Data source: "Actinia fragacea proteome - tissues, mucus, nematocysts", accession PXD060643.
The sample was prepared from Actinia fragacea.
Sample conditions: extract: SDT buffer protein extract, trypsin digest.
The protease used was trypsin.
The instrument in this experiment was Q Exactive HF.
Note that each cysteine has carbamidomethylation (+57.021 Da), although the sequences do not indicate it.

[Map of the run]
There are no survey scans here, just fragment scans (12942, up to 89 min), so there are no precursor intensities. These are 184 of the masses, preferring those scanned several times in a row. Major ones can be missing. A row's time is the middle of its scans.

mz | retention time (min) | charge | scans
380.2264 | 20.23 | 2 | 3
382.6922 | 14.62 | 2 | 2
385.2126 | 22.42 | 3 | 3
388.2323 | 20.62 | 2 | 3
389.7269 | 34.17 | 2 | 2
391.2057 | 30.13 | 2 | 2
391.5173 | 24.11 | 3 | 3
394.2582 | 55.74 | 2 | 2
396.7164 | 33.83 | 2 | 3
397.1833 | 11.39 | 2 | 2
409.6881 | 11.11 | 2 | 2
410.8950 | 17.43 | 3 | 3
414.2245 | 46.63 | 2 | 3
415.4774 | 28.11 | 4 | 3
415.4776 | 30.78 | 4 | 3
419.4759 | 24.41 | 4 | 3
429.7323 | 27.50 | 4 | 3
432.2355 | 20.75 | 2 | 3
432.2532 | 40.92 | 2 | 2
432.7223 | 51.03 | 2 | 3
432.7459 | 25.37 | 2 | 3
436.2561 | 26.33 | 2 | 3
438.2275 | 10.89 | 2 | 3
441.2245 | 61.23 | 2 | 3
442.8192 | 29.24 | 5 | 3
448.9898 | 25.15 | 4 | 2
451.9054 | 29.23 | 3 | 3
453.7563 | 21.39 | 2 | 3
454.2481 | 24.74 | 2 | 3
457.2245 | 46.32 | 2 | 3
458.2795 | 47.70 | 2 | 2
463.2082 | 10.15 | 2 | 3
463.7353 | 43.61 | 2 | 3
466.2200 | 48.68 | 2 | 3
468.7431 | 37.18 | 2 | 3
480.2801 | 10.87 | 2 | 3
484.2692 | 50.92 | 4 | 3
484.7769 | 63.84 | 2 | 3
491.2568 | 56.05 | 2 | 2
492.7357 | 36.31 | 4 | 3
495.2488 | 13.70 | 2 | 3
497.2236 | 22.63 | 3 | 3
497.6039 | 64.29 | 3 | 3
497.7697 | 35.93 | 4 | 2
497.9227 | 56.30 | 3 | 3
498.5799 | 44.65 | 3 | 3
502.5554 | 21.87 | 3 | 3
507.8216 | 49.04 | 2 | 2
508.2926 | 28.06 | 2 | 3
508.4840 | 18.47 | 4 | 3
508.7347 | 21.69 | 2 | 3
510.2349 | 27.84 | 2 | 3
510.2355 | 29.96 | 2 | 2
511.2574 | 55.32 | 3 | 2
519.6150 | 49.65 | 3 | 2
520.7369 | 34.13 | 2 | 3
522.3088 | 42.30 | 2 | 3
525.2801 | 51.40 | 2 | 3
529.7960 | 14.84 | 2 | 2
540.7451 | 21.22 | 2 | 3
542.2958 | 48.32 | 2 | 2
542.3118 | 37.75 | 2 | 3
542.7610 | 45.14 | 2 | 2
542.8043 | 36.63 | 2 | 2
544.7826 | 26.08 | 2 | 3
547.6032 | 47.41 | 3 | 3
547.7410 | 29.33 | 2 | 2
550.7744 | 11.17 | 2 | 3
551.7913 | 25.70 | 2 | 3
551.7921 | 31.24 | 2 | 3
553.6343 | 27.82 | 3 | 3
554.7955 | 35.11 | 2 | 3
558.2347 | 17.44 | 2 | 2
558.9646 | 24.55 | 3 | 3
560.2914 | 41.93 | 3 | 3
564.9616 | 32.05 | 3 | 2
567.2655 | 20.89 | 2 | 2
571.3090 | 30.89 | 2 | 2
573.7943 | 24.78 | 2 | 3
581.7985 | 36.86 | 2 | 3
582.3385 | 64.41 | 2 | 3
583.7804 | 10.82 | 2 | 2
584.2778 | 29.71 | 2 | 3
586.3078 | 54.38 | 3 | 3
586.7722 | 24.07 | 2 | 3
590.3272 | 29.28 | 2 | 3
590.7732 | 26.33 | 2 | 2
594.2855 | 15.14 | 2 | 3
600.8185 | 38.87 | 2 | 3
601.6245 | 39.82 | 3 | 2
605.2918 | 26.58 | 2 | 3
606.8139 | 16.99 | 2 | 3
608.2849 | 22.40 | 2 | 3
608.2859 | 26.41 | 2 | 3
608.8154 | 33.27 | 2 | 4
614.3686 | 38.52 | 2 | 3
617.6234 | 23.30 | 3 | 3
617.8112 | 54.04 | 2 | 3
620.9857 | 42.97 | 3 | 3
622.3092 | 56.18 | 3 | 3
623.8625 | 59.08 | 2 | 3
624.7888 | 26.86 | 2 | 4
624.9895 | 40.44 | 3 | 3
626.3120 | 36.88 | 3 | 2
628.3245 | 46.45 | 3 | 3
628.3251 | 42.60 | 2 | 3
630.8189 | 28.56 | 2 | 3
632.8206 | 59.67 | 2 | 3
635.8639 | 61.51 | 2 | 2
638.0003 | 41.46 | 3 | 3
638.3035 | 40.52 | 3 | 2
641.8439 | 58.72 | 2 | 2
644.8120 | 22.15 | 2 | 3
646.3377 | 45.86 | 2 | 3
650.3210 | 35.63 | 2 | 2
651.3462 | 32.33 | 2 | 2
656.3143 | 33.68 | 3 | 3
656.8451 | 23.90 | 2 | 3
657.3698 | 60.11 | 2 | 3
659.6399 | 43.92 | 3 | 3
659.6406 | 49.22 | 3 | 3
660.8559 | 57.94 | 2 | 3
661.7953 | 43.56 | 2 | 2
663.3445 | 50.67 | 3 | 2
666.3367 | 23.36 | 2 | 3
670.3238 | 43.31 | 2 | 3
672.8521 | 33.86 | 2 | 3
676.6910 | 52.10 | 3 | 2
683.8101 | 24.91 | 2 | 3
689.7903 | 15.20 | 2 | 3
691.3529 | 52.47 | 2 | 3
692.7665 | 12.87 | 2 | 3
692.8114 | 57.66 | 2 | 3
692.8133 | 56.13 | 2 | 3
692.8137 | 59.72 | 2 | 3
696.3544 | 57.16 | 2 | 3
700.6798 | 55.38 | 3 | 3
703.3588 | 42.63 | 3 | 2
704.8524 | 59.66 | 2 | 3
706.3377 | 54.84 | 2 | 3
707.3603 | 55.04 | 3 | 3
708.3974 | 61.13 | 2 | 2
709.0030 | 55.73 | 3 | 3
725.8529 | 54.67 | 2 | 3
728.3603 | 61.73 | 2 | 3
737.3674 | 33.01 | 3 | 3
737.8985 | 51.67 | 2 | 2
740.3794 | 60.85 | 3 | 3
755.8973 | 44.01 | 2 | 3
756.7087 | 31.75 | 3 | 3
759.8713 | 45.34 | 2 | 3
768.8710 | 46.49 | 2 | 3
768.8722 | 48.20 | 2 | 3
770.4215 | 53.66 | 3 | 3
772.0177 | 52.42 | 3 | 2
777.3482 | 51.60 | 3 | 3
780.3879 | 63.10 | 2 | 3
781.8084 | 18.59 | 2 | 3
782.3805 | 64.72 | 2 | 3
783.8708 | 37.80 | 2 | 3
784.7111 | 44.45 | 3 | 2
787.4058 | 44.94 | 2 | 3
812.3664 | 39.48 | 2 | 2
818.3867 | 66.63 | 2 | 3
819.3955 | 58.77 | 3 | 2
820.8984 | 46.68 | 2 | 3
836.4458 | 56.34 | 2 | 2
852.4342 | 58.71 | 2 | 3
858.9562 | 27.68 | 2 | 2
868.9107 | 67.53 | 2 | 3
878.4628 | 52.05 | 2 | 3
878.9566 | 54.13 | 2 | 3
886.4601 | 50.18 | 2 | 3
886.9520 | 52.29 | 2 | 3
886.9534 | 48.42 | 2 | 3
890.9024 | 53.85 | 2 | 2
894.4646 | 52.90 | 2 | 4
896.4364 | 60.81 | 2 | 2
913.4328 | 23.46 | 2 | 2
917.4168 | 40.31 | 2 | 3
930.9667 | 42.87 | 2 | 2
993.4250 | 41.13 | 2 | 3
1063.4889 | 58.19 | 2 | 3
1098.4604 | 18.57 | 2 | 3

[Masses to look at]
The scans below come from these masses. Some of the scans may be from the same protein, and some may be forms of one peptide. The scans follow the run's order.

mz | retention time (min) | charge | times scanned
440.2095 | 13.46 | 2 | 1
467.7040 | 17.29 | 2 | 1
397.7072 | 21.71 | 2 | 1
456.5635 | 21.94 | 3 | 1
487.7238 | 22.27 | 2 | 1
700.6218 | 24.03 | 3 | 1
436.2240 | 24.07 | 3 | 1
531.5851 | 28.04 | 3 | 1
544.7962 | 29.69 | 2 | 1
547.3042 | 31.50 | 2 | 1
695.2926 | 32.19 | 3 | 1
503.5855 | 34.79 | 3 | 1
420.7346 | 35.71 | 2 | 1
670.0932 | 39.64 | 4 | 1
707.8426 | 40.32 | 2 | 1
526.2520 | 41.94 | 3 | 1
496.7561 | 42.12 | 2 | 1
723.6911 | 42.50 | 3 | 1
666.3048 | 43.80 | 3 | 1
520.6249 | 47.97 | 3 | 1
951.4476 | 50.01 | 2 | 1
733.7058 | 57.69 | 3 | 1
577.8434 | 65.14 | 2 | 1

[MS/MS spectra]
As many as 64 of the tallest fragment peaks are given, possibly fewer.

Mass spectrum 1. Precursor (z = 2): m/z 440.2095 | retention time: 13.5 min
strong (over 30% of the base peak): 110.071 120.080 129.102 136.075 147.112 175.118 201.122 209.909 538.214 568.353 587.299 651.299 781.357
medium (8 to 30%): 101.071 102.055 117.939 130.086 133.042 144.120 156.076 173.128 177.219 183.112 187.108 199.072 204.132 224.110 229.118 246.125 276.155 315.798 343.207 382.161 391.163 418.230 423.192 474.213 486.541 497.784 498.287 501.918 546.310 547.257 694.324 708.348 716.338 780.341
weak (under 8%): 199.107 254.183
Proposed peptides:
#1 VEIDM(+15.99)EK, 0.99
Source protein: Copper transport protein ATOX1 (LOC116308773, A0A6P8J5W7, Actinia tenebrosa)
Annotated peaks: 129.10: y1-18 | 201.12: a2 | 651.30: y5 | 587.30: y5-64 | 147.11: y1 | 538.21: y4 | 716.34: y6-64 | 130.09: y1-17 | 229.12: b2 | 780.34: y6 | 423.19: y3 | 102.06: imm. E | 382.16: y6-17(2+) | 276.16: y2

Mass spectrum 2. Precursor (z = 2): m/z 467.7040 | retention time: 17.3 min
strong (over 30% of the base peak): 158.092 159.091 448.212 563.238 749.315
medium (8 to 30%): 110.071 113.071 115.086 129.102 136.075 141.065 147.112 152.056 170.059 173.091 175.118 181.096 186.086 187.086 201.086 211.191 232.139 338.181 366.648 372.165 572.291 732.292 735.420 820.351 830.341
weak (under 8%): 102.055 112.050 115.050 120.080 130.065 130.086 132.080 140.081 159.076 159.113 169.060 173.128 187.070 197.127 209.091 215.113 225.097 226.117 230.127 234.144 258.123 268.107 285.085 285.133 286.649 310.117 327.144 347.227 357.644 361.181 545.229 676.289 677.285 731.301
Proposed peptides:
#1 NAWDSEGR, 0.99
Source protein: Calmodulin-like protein 12 (LOC116305655, A0A6P8IVY0, Actinia tenebrosa)
Annotated peaks: 749.32: y6 | 563.24: y5 | 158.09: a2 | 448.21: y4 | 159.09: imm. W | 186.09: b2 | 366.65: y6-17(2+) | 232.14: y2 | 175.12: y1 | 732.29: y6-17 | 372.17: b3 | 820.35: y7 | 159.08: internal EG-28 | 215.11: y2-17 | 731.30: y6-18 | 102.06: imm. E | 545.23: y5-18 | 230.13: internal AW-28 | 187.07: internal EG | 169.06: b2-17 | 361.18: y3 | 258.12: internal AW

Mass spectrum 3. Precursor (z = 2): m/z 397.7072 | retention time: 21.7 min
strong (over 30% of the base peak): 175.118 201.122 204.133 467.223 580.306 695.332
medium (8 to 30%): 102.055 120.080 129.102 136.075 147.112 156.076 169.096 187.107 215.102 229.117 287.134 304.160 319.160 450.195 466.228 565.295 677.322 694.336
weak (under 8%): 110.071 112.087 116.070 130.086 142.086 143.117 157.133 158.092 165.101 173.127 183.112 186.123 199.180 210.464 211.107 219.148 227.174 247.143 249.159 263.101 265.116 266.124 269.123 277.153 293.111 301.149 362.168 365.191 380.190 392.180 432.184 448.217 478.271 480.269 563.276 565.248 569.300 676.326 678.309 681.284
Proposed peptides:
#1 VEVFDGK at M+1, 0.90
Source protein: Uncharacterized protein LOC116295159 (LOC116295159, A0A6P8HTM5, Actinia tenebrosa)
Annotated peaks: 201.12: a2 | 204.13: y2 | 229.12: b2 | 187.11: y2-17 | 565.30: y5 | 319.16: y3 | 466.23: y4 | 120.08: imm. F | 129.10: y1-18 | 694.34: y6 | 147.11: y1 | 102.06: imm. E | 676.33: y6-18 | 186.12: y2-18 | 130.09: y1-17 | 448.22: y4-18 | 301.15: y3-18 | 211.11: b2-18 | 362.17: internal VFD

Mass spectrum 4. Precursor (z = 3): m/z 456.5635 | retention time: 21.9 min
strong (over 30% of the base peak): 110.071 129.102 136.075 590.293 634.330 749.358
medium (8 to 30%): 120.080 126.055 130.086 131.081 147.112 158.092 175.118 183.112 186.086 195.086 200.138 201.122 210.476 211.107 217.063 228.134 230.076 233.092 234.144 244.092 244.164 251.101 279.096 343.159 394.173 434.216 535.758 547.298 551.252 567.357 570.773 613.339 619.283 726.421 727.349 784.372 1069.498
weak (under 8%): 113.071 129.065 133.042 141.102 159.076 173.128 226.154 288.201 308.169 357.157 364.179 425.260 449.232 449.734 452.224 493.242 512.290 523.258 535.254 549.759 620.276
Proposed peptides:
#1 LNAGDIGHPVCSK, 0.99
Source protein: Uncharacterized protein LOC116308701 (LOC116308701, A0A6P8J5P9, Actinia tenebrosa)
Annotated peaks: 590.29: y5 | 110.07: imm. H | 129.10: y1-18 | 784.37: y7 | 147.11: y1 | 228.13: b2 | 394.17: y3 | 130.09: y1-17 | 211.11: b2-17 | 570.77: y11(2+) | 1069.50: y10 | 343.16: internal GDIG | 535.76: y10(2+) M+1 | 234.14: y2 | 244.09: internal AGD | 619.28: y12-17(2+) | 727.35: y6 | 200.14: a2 | 449.73: y8(2+) M+1 | 308.17: internal IGH | 364.18: y6(2+) | 535.25: y10(2+) | 449.23: y8(2+) | 133.04: imm. C(cam) | 357.16: internal PVC | 493.24: y4

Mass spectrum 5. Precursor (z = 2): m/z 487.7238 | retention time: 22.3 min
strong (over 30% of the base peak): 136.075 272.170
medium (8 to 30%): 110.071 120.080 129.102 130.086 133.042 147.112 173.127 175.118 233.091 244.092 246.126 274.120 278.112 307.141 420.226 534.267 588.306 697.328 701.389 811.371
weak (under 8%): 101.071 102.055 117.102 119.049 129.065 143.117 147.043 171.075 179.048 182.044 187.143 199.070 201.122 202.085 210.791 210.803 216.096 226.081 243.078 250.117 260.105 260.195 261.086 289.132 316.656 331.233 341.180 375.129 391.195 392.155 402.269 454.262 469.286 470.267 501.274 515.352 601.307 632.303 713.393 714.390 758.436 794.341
Proposed peptides:
#1 YNYNLCK, 0.99
Source protein: Uncharacterized protein LOC116290231 (LOC116290231, A0A6P8HK77, Actinia tenebrosa)
Annotated peaks: 136.08: imm. Y | 307.14: y2 | 278.11: b2 | 246.13: internal LC-28 | 129.10: y1-18 | 697.33: y5 | 147.11: y1 | 811.37: y6 | 130.09: y1-17 | 420.23: y3 | 274.12: internal LC | 133.04: imm. C(cam) | 534.27: y4 | 261.09: b2-17 | 794.34: y6-17 | 250.12: a2 | 391.20: internal YNL | 392.16: internal NYN | 289.13: y2-18

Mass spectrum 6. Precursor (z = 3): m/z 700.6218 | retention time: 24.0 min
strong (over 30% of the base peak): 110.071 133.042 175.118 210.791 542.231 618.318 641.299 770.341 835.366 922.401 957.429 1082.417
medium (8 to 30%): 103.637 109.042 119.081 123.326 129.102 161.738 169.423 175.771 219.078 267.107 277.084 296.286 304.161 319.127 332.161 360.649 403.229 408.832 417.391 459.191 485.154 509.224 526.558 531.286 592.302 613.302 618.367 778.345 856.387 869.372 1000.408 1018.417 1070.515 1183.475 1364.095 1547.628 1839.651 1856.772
Proposed peptides:
#1 HEFQVEM(+15.99)TCSGCSGAVER, 0.99
Source protein: Copper transport protein ATOX1 (LOC116308773, A0A6P8J5W7, Actinia tenebrosa)
Annotated peaks: 922.40: y9 | 835.37: y8 | 641.30: b5 | 618.32: y6 | 770.34: b6 | 110.07: imm. H | 542.23: b4 | 133.04: imm. C(cam) | 1082.42: y10 | 175.12: y1 | 531.29: y5 | 778.35: y7 | 267.11: b2 | 1183.48: y11 | 1018.42: b8 | 277.08: internal EM(+15.99) | 613.30: a5 | 1000.41: b8-18 | 304.16: y2 | 459.19: b7(2+) | 403.23: y3

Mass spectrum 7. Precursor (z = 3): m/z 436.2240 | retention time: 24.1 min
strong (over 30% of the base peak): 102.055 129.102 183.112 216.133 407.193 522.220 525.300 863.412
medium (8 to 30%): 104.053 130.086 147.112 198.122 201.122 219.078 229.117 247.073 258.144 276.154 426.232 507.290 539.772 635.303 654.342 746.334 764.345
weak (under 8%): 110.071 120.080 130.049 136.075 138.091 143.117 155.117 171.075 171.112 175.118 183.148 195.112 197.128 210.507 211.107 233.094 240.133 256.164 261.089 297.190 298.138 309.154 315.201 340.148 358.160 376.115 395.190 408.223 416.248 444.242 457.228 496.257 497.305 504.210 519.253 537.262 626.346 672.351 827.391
Proposed peptides:
#1 EVSKVEIDMEK, 0.99
Source protein: Copper transport protein ATOX1 (LOC116308773, A0A6P8J5W7, Actinia tenebrosa)
Annotated peaks: 129.10: y1-18 | 522.22: y4 | 216.13: internal SK | 525.30: b5-18 | 407.19: y3 | 863.41: y7 | 102.06: a1 | 635.30: y5 | 201.12: a2 | 654.34: b6-18 | 147.11: y1 | 764.35: y6 | 258.14: y2-18 | 276.15: y2 | 130.09: y1-17 | 426.23: b4-18 | 219.08: internal DM-28 | 229.12: b2 | 746.33: y6-18 | 539.77: y9(2+) | 247.07: internal DM | 104.05: imm. M | 198.12: internal SK-18 | 315.20: internal VSK | 211.11: b2-18 | 261.09: internal ME | 444.24: b4 | 496.26: y8(2+) | 297.19: internal VSK-18 | 309.15: y5-18(2+) | 376.12: internal DME | 340.15: internal EID-18 | 416.25: a4 | 504.21: y4-18 | 672.35: b6 | 457.23: internal VEID | 358.16: internal EID | 233.09: internal ME-28 | 298.14: b3-18

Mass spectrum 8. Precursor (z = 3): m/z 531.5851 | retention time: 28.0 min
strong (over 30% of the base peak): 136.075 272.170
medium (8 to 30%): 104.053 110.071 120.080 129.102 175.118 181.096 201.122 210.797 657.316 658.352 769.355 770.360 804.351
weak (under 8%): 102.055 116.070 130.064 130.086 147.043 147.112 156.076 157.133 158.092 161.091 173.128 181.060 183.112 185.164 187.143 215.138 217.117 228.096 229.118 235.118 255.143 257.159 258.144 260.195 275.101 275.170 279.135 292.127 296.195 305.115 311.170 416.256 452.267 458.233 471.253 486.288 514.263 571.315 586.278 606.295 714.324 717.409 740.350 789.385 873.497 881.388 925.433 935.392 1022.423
Proposed peptides:
#1 KQDVDAM(+15.99)MSLADPR, 0.99
Source protein: Calmodulin-like protein 12 (LOC116305655, A0A6P8IVY0, Actinia tenebrosa)
Annotated peaks: 272.17: y2 | 657.32: b6 | 104.05: imm. M | 175.12: y1 | 804.35: b7 | 201.12: internal SL | 120.08: b2-18(2+) | 658.35: y6 | 571.32: y5 | 586.28: b5 | 458.23: y4 | 740.35: b7-64 | 789.39: y7 | 255.14: y2-17 | 173.13: internal SL-28 | 1022.42: b9 | 935.39: b8 | 158.09: y1-17 | 257.16: b2 | 183.11: internal SL-18 | 471.25: b4

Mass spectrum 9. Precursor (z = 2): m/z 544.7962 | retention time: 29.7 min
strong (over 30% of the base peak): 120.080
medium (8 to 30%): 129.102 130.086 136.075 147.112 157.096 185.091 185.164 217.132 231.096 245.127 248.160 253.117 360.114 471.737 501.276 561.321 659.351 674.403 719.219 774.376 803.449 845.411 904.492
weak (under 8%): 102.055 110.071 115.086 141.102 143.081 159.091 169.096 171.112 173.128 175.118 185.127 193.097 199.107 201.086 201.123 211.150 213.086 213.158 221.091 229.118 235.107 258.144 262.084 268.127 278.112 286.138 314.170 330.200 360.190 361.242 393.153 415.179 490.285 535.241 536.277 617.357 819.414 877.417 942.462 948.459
Proposed peptides:
#1 SPTEIAEITK, 0.99
Source protein: Uncharacterized protein LOC116290565 (LOC116290565, A0A6P8HLJ6, Actinia tenebrosa)
Annotated peaks: 157.10: a2 | 904.49: y8 | 561.32: y5 | 185.09: b2 | 674.40: y6 | 147.11: y1 | 129.10: y1-18 | 803.45: y7 | 248.16: y2 | 501.28: y9(2+) | 130.09: y1-17 | 314.17: internal EIA | 942.46: b9 | 361.24: y3 | 415.18: b4 | 102.06: imm. E | 490.29: y4 | 536.28: p-17(2+) | 258.14: a3 | 286.14: b3 | 268.13: b3-18

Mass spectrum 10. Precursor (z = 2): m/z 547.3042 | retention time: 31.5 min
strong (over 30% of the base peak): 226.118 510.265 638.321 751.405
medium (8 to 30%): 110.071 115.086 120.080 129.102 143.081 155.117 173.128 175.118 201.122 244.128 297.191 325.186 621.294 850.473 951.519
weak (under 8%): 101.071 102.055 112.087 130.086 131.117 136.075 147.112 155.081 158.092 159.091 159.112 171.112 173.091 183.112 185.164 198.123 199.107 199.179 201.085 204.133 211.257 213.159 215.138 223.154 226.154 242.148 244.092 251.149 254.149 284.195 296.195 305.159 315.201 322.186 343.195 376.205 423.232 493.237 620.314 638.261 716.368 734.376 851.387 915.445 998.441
Proposed peptides:
#1 AATVIQSTFR, 0.99
Source protein: Claspin-like (LOC116292010, A0A6P8HR02, Actinia tenebrosa)
Annotated peaks: 751.41: y6 | 638.32: y5 | 226.12: b3-18 | 510.27: y4 | 850.47: y7 | 244.13: b3 | 173.13: internal TV-28 | 325.19: b4-18 | 951.52: y8 | 143.08: b2 | 201.12: internal TV | 115.09: a2 | 175.12: y1 | 120.08: imm. F | 621.29: y5-17 | 343.20: b4 | 183.11: internal TV-18 | 620.31: y5-18 | 423.23: y3 | 242.15: internal IQ | 305.16: y2-17 | 101.07: imm. Q | 185.16: internal VI-28 | 322.19: y2 | 376.21: y6(2+) | 173.09: internal AT | 315.20: a4 | 155.08: internal AT-18 | 734.38: y6-17 | 158.09: y1-17 | 213.16: internal VI | 112.09: imm. R-17 | 493.24: y4-17

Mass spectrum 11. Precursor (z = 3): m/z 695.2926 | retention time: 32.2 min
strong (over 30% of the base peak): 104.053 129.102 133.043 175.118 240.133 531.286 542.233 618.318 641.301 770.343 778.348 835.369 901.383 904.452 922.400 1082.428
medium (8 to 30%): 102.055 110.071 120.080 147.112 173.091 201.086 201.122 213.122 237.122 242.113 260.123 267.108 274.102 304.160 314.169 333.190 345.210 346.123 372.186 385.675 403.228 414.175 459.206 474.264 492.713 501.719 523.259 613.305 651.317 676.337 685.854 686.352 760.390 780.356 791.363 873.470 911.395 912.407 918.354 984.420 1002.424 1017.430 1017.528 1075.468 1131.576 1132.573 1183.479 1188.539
Compared with scan 6, this peptide measures about 15.99 Da lighter. Shared peaks include scan 6's y3, y5, y6, y7, y8, y9, y10 and y11. Shifted by that mass: scan 6's b8 to 1002.42.
Proposed peptides:
#1 HEFQVEMTCSGCSGAVER, 0.99
Source protein: Copper transport protein ATOX1 (LOC116308773, A0A6P8J5W7, Actinia tenebrosa)
Annotated peaks: 922.40: y9 | 770.34: b6 | 618.32: y6 | 835.37: y8 | 641.30: b5 | 133.04: imm. C(cam) | 1082.43: y10 | 542.23: b4 | 104.05: imm. M | 778.35: y7 | 531.29: y5 | 901.38: b7 | 175.12: y1 | 1183.48: y11 | 110.07: imm. H | 984.42: b8-18 | 102.06: imm. E | 267.11: b2 | 385.68: b6(2+) | 304.16: y2 | 501.72: b8(2+) | 1002.42: b8 | 414.18: b3 | 613.31: a5 | 403.23: y3 | 492.71: b8-18(2+) | 474.26: y4 | 120.08: imm. F

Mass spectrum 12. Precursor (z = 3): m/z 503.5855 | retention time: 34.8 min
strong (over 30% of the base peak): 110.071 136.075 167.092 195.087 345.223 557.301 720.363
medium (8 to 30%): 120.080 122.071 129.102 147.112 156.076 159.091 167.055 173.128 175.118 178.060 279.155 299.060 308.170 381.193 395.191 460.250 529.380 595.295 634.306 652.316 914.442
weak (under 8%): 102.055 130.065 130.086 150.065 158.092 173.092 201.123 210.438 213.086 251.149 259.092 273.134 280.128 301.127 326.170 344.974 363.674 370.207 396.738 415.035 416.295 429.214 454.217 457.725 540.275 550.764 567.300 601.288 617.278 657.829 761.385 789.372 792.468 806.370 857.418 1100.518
Proposed peptides:
#1 GHLTWGHYPDLGR, 0.99
Source protein: Uncharacterized protein LOC116290231 (LOC116290231, A0A6P8HK77, Actinia tenebrosa)
Annotated peaks: 557.30: y5 | 195.09: b2 | 110.07: imm. H | 136.08: imm. Y | 345.22: y3 | 720.36: y6 | 167.09: a2 | 175.12: y1 | 395.19: b7(2+) | 652.32: b6 | 308.17: b3 | 914.44: y8 | 279.16: y5(2+) | 460.25: y4 | 159.09: imm. W | 634.31: b6-18 | 595.30: b5 | 857.42: y7 | 213.09: internal PD | 601.29: y10(2+) | 789.37: b7 | 761.39: a7 | 429.21: y7(2+) | 301.13: internal HY | 540.28: y5-17 | 326.17: internal PDL | 657.83: y11(2+) | 158.09: y1-17 | 567.30: a5 | 457.73: y8(2+) | 273.13: internal HY-28 | 251.15: internal HL | 550.76: y9(2+) | 1100.52: y9

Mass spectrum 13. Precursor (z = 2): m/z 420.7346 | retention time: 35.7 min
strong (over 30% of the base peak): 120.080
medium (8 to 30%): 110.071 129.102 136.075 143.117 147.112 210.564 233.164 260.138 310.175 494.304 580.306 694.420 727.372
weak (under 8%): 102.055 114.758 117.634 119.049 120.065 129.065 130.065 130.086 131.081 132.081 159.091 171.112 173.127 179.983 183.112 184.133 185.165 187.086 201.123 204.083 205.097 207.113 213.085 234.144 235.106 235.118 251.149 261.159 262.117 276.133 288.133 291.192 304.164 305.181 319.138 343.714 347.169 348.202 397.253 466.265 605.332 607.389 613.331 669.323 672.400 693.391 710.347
Proposed peptides: no peptide assigned

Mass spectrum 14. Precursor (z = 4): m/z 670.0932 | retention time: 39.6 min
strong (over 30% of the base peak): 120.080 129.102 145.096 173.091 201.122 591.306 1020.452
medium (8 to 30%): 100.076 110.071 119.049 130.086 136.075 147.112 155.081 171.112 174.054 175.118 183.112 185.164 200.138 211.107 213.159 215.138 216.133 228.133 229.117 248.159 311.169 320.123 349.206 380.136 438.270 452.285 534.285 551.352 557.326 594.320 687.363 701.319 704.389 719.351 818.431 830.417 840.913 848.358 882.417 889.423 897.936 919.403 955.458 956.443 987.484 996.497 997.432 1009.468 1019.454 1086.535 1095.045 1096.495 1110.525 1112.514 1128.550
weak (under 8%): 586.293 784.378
Proposed peptides:
#1 ATTSKPTPVNLTNHSYFNLGGQTTK, 0.99
Source protein: Aldose 1-epimerase (LOC116296960, A0A6P8I8F7, Actinia tenebrosa)
Annotated peaks: 591.31: y6 | 129.10: y1-18 | 173.09: b2 | 145.10: a2 | 120.08: imm. F | 136.08: imm. Y | 687.36: b7 | 897.94: y16(2+) | 110.07: imm. H | 987.48: b18(2+) | 704.39: y7 | 215.14: internal LT | 889.42: y16-17(2+) | 1086.54: y20-17(2+) | 216.13: internal SK | 534.29: y5 | 349.21: y3 | 147.11: y1 | 1095.05: y20(2+) | 840.91: y15(2+) | 311.17: internal PVN | 248.16: y2 | 818.43: y8 | 155.08: b2-18 | 171.11: internal LG | 200.14: internal NL-28 | 130.09: y1-17 | 228.13: internal NL | 784.38: y14(2+)

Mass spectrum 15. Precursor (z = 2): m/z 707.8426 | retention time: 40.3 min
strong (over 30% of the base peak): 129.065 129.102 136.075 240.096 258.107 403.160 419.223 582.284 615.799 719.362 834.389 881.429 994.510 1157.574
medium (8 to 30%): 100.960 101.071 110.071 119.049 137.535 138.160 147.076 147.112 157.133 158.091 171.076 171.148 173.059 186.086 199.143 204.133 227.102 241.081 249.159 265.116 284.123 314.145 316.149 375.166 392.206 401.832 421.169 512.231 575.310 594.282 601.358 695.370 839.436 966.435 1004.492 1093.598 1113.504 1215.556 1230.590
Proposed peptides:
#1 EQYIGELYSQGK, 0.90
Source protein: Uncharacterized protein LOC116290231 (LOC116290231, A0A6P8HK77, Actinia tenebrosa)
Annotated peaks: 881.43: y8 | 136.08: imm. Y | 258.11: b2 | 419.22: y4 | 129.10: y1-18 | 403.16: b3-18 | 240.10: b2-18 | 1157.57: y10 | 994.51: y9 | 582.28: y5 | 695.37: y6 | 147.11: y1 | 204.13: y2 | 421.17: b3 | 101.07: imm. Q | 186.09: internal QG | 241.08: b2-17 | 158.09: internal QG-28

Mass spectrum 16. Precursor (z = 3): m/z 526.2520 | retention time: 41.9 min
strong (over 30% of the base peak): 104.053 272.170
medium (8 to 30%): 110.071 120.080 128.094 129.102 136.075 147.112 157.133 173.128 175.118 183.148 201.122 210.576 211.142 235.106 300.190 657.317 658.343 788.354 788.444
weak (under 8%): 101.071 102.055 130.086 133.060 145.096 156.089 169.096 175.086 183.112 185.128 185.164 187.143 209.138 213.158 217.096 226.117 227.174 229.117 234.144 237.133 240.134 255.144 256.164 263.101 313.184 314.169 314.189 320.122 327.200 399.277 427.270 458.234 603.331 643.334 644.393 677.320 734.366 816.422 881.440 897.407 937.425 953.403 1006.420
Against scan 8, this peptide measures about 16.00 Da lighter. Recurring here: that scan's b6, y1, y2, y4 and y6. Moved by the same mass: scan 8's b7 to 788.35, b9 to 1006.42.
Proposed peptides:
#1 KQDVDAMMSLADPR, 0.99
Source protein: Calmodulin-like protein 12 (LOC116305655, A0A6P8IVY0, Actinia tenebrosa)
Annotated peaks: 272.17: y2 | 104.05: imm. M | 120.08: b2-18(2+) | 788.35: b7 | 657.32: b6 | 175.12: y1 | 658.34: y6 | 458.23: y4 | 101.07: imm. Q | 255.14: y2-17 | 1006.42: b9 | 240.13: b2-17

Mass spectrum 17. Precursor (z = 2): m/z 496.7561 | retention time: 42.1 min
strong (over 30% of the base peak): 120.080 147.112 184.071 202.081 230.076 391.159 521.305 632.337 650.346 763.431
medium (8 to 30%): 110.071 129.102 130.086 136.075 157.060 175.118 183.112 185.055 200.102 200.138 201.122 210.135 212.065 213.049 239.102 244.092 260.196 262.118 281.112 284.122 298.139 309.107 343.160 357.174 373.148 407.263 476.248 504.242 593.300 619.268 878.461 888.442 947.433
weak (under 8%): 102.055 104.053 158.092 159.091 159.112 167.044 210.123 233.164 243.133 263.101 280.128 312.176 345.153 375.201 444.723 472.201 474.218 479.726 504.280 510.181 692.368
Proposed peptides:
#1 NDIENFIK, 0.99
Source protein: Calmodulin-like protein 12 (LOC116305655, A0A6P8IVY0, Actinia tenebrosa)
Annotated peaks: 650.35: y5 | 230.08: b2 | 763.43: y6 | 147.11: y1 | 202.08: a2 | 521.31: y4 | 632.34: y5-18 | 391.16: internal ENF | 120.08: imm. F | 260.20: y2 | 130.09: y1-17 | 129.10: y1-18 | 878.46: y7 | 244.09: internal EN | 407.26: y3 | 504.24: internal IENF | 213.05: b2-17 | 343.16: b3 | 262.12: internal NF | 373.15: internal ENF-18 | 357.17: internal IEN | 212.07: b2-18 | 504.28: y4-17 | 375.20: internal NFI | 102.06: imm. E | 243.13: internal IE | 472.20: b4

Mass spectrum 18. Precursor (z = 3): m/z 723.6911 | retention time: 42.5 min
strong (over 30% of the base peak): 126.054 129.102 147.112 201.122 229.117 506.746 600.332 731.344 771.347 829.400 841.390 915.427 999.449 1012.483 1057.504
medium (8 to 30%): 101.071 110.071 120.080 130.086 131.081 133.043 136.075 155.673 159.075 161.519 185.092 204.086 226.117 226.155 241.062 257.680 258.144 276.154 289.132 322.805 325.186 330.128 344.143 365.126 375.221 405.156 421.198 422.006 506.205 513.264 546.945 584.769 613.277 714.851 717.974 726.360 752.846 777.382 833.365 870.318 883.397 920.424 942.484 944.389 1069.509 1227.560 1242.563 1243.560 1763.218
Proposed peptides:
#1 SAPKEEEIDIDLNDPQVEK, 0.99
Source protein: Claspin-like (LOC116292010, A0A6P8HR02, Actinia tenebrosa)
Annotated peaks: 600.33: y5 | 129.10: y1-18 | 999.45: b9 | 829.40: y7 | 1057.50: y9 | 147.11: y1 | 771.35: b7 | 726.36: internal PKEEEI | 131.08: a2 | 1227.56: b11 | 613.28: internal PKEEE | 159.08: b2 | 942.48: y8 | 258.14: y2-18 | 344.14: internal DID | 130.09: y1-17 | 101.07: imm. Q | 375.22: y3 | 276.15: y2 | 325.19: internal PQV | 513.26: b5

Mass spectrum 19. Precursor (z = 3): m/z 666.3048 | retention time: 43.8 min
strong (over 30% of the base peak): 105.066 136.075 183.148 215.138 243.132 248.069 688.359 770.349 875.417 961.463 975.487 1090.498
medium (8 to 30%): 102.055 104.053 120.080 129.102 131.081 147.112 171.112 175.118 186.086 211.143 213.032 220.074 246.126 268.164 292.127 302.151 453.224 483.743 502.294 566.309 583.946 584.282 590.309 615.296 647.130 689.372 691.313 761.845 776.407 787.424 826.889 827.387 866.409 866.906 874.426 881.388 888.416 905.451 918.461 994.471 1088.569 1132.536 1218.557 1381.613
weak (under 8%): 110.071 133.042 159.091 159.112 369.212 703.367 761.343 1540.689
Proposed peptides:
#1 SCPLGTYQESGNHLFMR, 0.99
Source protein: Uncharacterized protein LOC116308701 (LOC116308701, A0A6P8J5P9, Actinia tenebrosa)
Annotated peaks: 961.46: y8 | 770.35: y13(2+) | 248.07: b2 | 136.08: imm. Y | 1090.50: y9 | 875.42: y15(2+) | 1218.56: y10 | 220.07: a2 | 584.28: y15(3+) M+1 | 175.12: y1 | 827.39: y14(2+) M+1 | 1381.61: y11 | 120.08: imm. F | 453.22: y3 | 826.89: y14(2+) | 583.95: y15(3+) | 874.43: y7 | 268.16: internal PLG | 691.31: y11(2+) | 566.31: y4 | 104.05: imm. M | 866.91: y15-17(2+) | 761.85: y13-17(2+) | 866.41: y15-18(2+) | 102.06: imm. E | 369.21: internal PLGT | 133.04: imm. C(cam) | 703.37: y5 | 761.34: y13-18(2+) | 110.07: imm. H

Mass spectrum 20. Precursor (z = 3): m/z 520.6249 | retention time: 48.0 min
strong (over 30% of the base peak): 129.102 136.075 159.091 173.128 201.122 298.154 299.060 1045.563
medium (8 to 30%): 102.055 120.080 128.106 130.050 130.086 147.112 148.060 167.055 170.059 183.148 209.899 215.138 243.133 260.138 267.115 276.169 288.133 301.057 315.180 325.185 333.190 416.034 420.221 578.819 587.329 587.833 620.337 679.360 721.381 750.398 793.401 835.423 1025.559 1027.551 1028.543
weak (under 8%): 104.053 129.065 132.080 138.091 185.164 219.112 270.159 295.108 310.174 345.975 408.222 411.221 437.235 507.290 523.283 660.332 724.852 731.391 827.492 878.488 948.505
Proposed peptides:
#1 VTWKPLNTVTSWK, 0.99
Source protein: Uncharacterized protein LOC116290231 (LOC116290231, A0A6P8HK77, Actinia tenebrosa)
Annotated peaks: 129.10: y1-18 | 1045.56: y9 | 173.13: a2 | 159.09: imm. W | 201.12: b2 | 147.11: y1 | 333.19: y2 | 620.34: y5 | 315.18: y2-18 | 130.09: y1-17 | 587.83: y10(2+) M+1 | 587.33: y10(2+) | 835.42: y7 | 578.82: y10-17(2+) | 1028.54: y9-17 | 1027.55: y9-18 | 420.22: y3 | 325.19: internal PLN | 721.38: y6 | 523.28: y9(2+) | 948.51: y8

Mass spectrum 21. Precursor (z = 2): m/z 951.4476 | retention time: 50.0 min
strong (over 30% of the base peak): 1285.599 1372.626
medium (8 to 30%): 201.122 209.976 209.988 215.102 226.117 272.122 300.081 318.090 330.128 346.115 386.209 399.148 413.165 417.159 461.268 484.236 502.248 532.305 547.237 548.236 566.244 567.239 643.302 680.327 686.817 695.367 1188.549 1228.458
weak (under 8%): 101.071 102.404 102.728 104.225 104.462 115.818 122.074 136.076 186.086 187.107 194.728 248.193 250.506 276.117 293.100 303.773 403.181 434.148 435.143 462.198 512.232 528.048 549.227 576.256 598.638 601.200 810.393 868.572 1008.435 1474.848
Proposed peptides:
#1 VDDSISPSYQDYANSLK, 0.90
Source protein: Uncharacterized protein LOC116295159 (LOC116295159, A0A6P8HTM5, Actinia tenebrosa)
Annotated peaks: 1285.60: y11 | 1372.63: y12 | 417.16: b4 | 399.15: b4-18 | 272.12: internal SPS | 215.10: b2 | 643.30: y11(2+) | 300.08: internal DDS-18 | 695.37: y6 | 1188.55: y10 | 330.13: b3 | 318.09: internal DDS | 686.82: y12(2+) | 532.31: y5 | 461.27: y4 | 201.12: internal SI | 810.39: y7 | 403.18: internal DSIS | 136.08: imm. Y | 512.23: b5-18 | 187.11: a2 | 101.07: imm. Q | 186.09: internal AN

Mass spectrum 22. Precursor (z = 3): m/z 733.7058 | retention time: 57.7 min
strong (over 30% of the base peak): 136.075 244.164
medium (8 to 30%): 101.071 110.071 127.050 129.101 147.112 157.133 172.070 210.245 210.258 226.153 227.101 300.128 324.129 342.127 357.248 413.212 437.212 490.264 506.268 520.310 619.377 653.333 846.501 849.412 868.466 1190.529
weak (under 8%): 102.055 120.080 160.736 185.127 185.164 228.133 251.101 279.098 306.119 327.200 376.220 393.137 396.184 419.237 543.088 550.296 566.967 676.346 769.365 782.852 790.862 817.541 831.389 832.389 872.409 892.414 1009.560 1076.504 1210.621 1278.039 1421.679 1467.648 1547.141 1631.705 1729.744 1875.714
Proposed peptides: unassigned

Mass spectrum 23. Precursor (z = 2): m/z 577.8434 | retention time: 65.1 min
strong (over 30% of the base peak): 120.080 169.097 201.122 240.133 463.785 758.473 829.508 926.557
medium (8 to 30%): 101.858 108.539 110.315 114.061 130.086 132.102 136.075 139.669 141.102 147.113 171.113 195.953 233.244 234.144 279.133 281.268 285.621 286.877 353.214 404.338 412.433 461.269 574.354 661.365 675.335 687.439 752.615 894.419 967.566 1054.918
Proposed peptides:
#1 DLPAAILNLSK, 0.99
Source protein: Uncharacterized protein LOC116290565 (LOC116290565, A0A6P8HLJ6, Actinia tenebrosa)
Annotated peaks: 201.12: a2 | 463.79: y9(2+) | 758.47: y7 | 829.51: y8 | 169.10: internal PA | 926.56: y9 | 240.13: internal PAA | 141.10: internal PA-28 | 461.27: y4 | 574.35: y5 | 147.11: y1 | 234.14: y2 | 353.21: internal LPAA | 687.44: y6 | 130.09: y1-17

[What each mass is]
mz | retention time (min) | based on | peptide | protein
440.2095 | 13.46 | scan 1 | VEIDM(+15.99)EK | Copper transport protein ATOX1 (A0A6P8J5W7)
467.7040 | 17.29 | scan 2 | NAWDSEGR | Calmodulin-like protein 12 (A0A6P8IVY0)
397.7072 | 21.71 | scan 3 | VEVFDGK at M+1 | Uncharacterized protein LOC116295159 (A0A6P8HTM5)
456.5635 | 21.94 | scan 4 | LNAGDIGHPVCSK | Uncharacterized protein LOC116308701 (A0A6P8J5P9)
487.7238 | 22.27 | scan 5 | YNYNLCK | Uncharacterized protein LOC116290231 (A0A6P8HK77)
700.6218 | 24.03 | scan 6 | HEFQVEM(+15.99)TCSGCSGAVER | Copper transport protein ATOX1 (A0A6P8J5W7)
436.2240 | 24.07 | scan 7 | EVSKVEIDMEK | Copper transport protein ATOX1 (A0A6P8J5W7)
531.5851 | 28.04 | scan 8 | KQDVDAM(+15.99)MSLADPR | Calmodulin-like protein 12 (A0A6P8IVY0)
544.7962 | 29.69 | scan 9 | SPTEIAEITK | Uncharacterized protein LOC116290565 (A0A6P8HLJ6)
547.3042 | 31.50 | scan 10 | AATVIQSTFR | Claspin-like (A0A6P8HR02)
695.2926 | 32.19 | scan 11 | HEFQVEMTCSGCSGAVER | Copper transport protein ATOX1 (A0A6P8J5W7)
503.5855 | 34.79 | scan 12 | GHLTWGHYPDLGR | Uncharacterized protein LOC116290231 (A0A6P8HK77)
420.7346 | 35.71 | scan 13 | unknown | -
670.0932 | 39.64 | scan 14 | ATTSKPTPVNLTNHSYFNLGGQTTK | Aldose 1-epimerase (A0A6P8I8F7)
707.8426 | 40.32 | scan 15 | EQYIGELYSQGK | Uncharacterized protein LOC116290231 (A0A6P8HK77)
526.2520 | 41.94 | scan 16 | KQDVDAMMSLADPR | Calmodulin-like protein 12 (A0A6P8IVY0)
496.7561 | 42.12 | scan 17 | NDIENFIK | Calmodulin-like protein 12 (A0A6P8IVY0)
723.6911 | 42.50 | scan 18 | SAPKEEEIDIDLNDPQVEK | Claspin-like (A0A6P8HR02)
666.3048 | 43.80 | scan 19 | SCPLGTYQESGNHLFMR | Uncharacterized protein LOC116308701 (A0A6P8J5P9)
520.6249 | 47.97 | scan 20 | VTWKPLNTVTSWK | Uncharacterized protein LOC116290231 (A0A6P8HK77)
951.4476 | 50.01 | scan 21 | VDDSISPSYQDYANSLK | Uncharacterized protein LOC116295159 (A0A6P8HTM5)
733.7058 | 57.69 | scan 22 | unknown | -
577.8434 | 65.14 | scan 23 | DLPAAILNLSK | Uncharacterized protein LOC116290565 (A0A6P8HLJ6)

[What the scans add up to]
- Scans 1, 6, 7 and 11: 3 peptides of Copper transport protein ATOX1 (LOC116308773, A0A6P8J5W7, Actinia tenebrosa). These scans cover residues 5-22 and 29-39 of its 70 residues.
- Scans 2, 8, 16 and 17: 3 peptides of Calmodulin-like protein 12 (LOC116305655, A0A6P8IVY0, Actinia tenebrosa). These scans cover residues 123-130, 271-278 and 299-312 of its 327 residues.
- Scans 3 and 21: 2 peptides of Uncharacterized protein LOC116295159 (LOC116295159, A0A6P8HTM5, Actinia tenebrosa). These scans cover residues 253-269 and 343-349 of its 445 residues.
- Scans 4 and 19: 2 peptides of Uncharacterized protein LOC116308701 (LOC116308701, A0A6P8J5P9, Actinia tenebrosa). These scans cover residues 348-360 and 479-495 of its 1300 residues.
- Scans 5, 12, 15 and 20: 4 peptides of Uncharacterized protein LOC116290231 (LOC116290231, A0A6P8HK77, Actinia tenebrosa). These scans cover residues 17-29, 440-452, 531-537 and 805-816 of its 960 residues.
- Scans 9 and 23: 2 peptides of Uncharacterized protein LOC116290565 (LOC116290565, A0A6P8HLJ6, Actinia tenebrosa). These scans cover residues 123-132 and 288-298 of its 371 residues.
- Scans 10 and 18: 2 peptides of Claspin-like (LOC116292010, A0A6P8HR02, Actinia tenebrosa). These scans cover residues 222-250 of its 465 residues.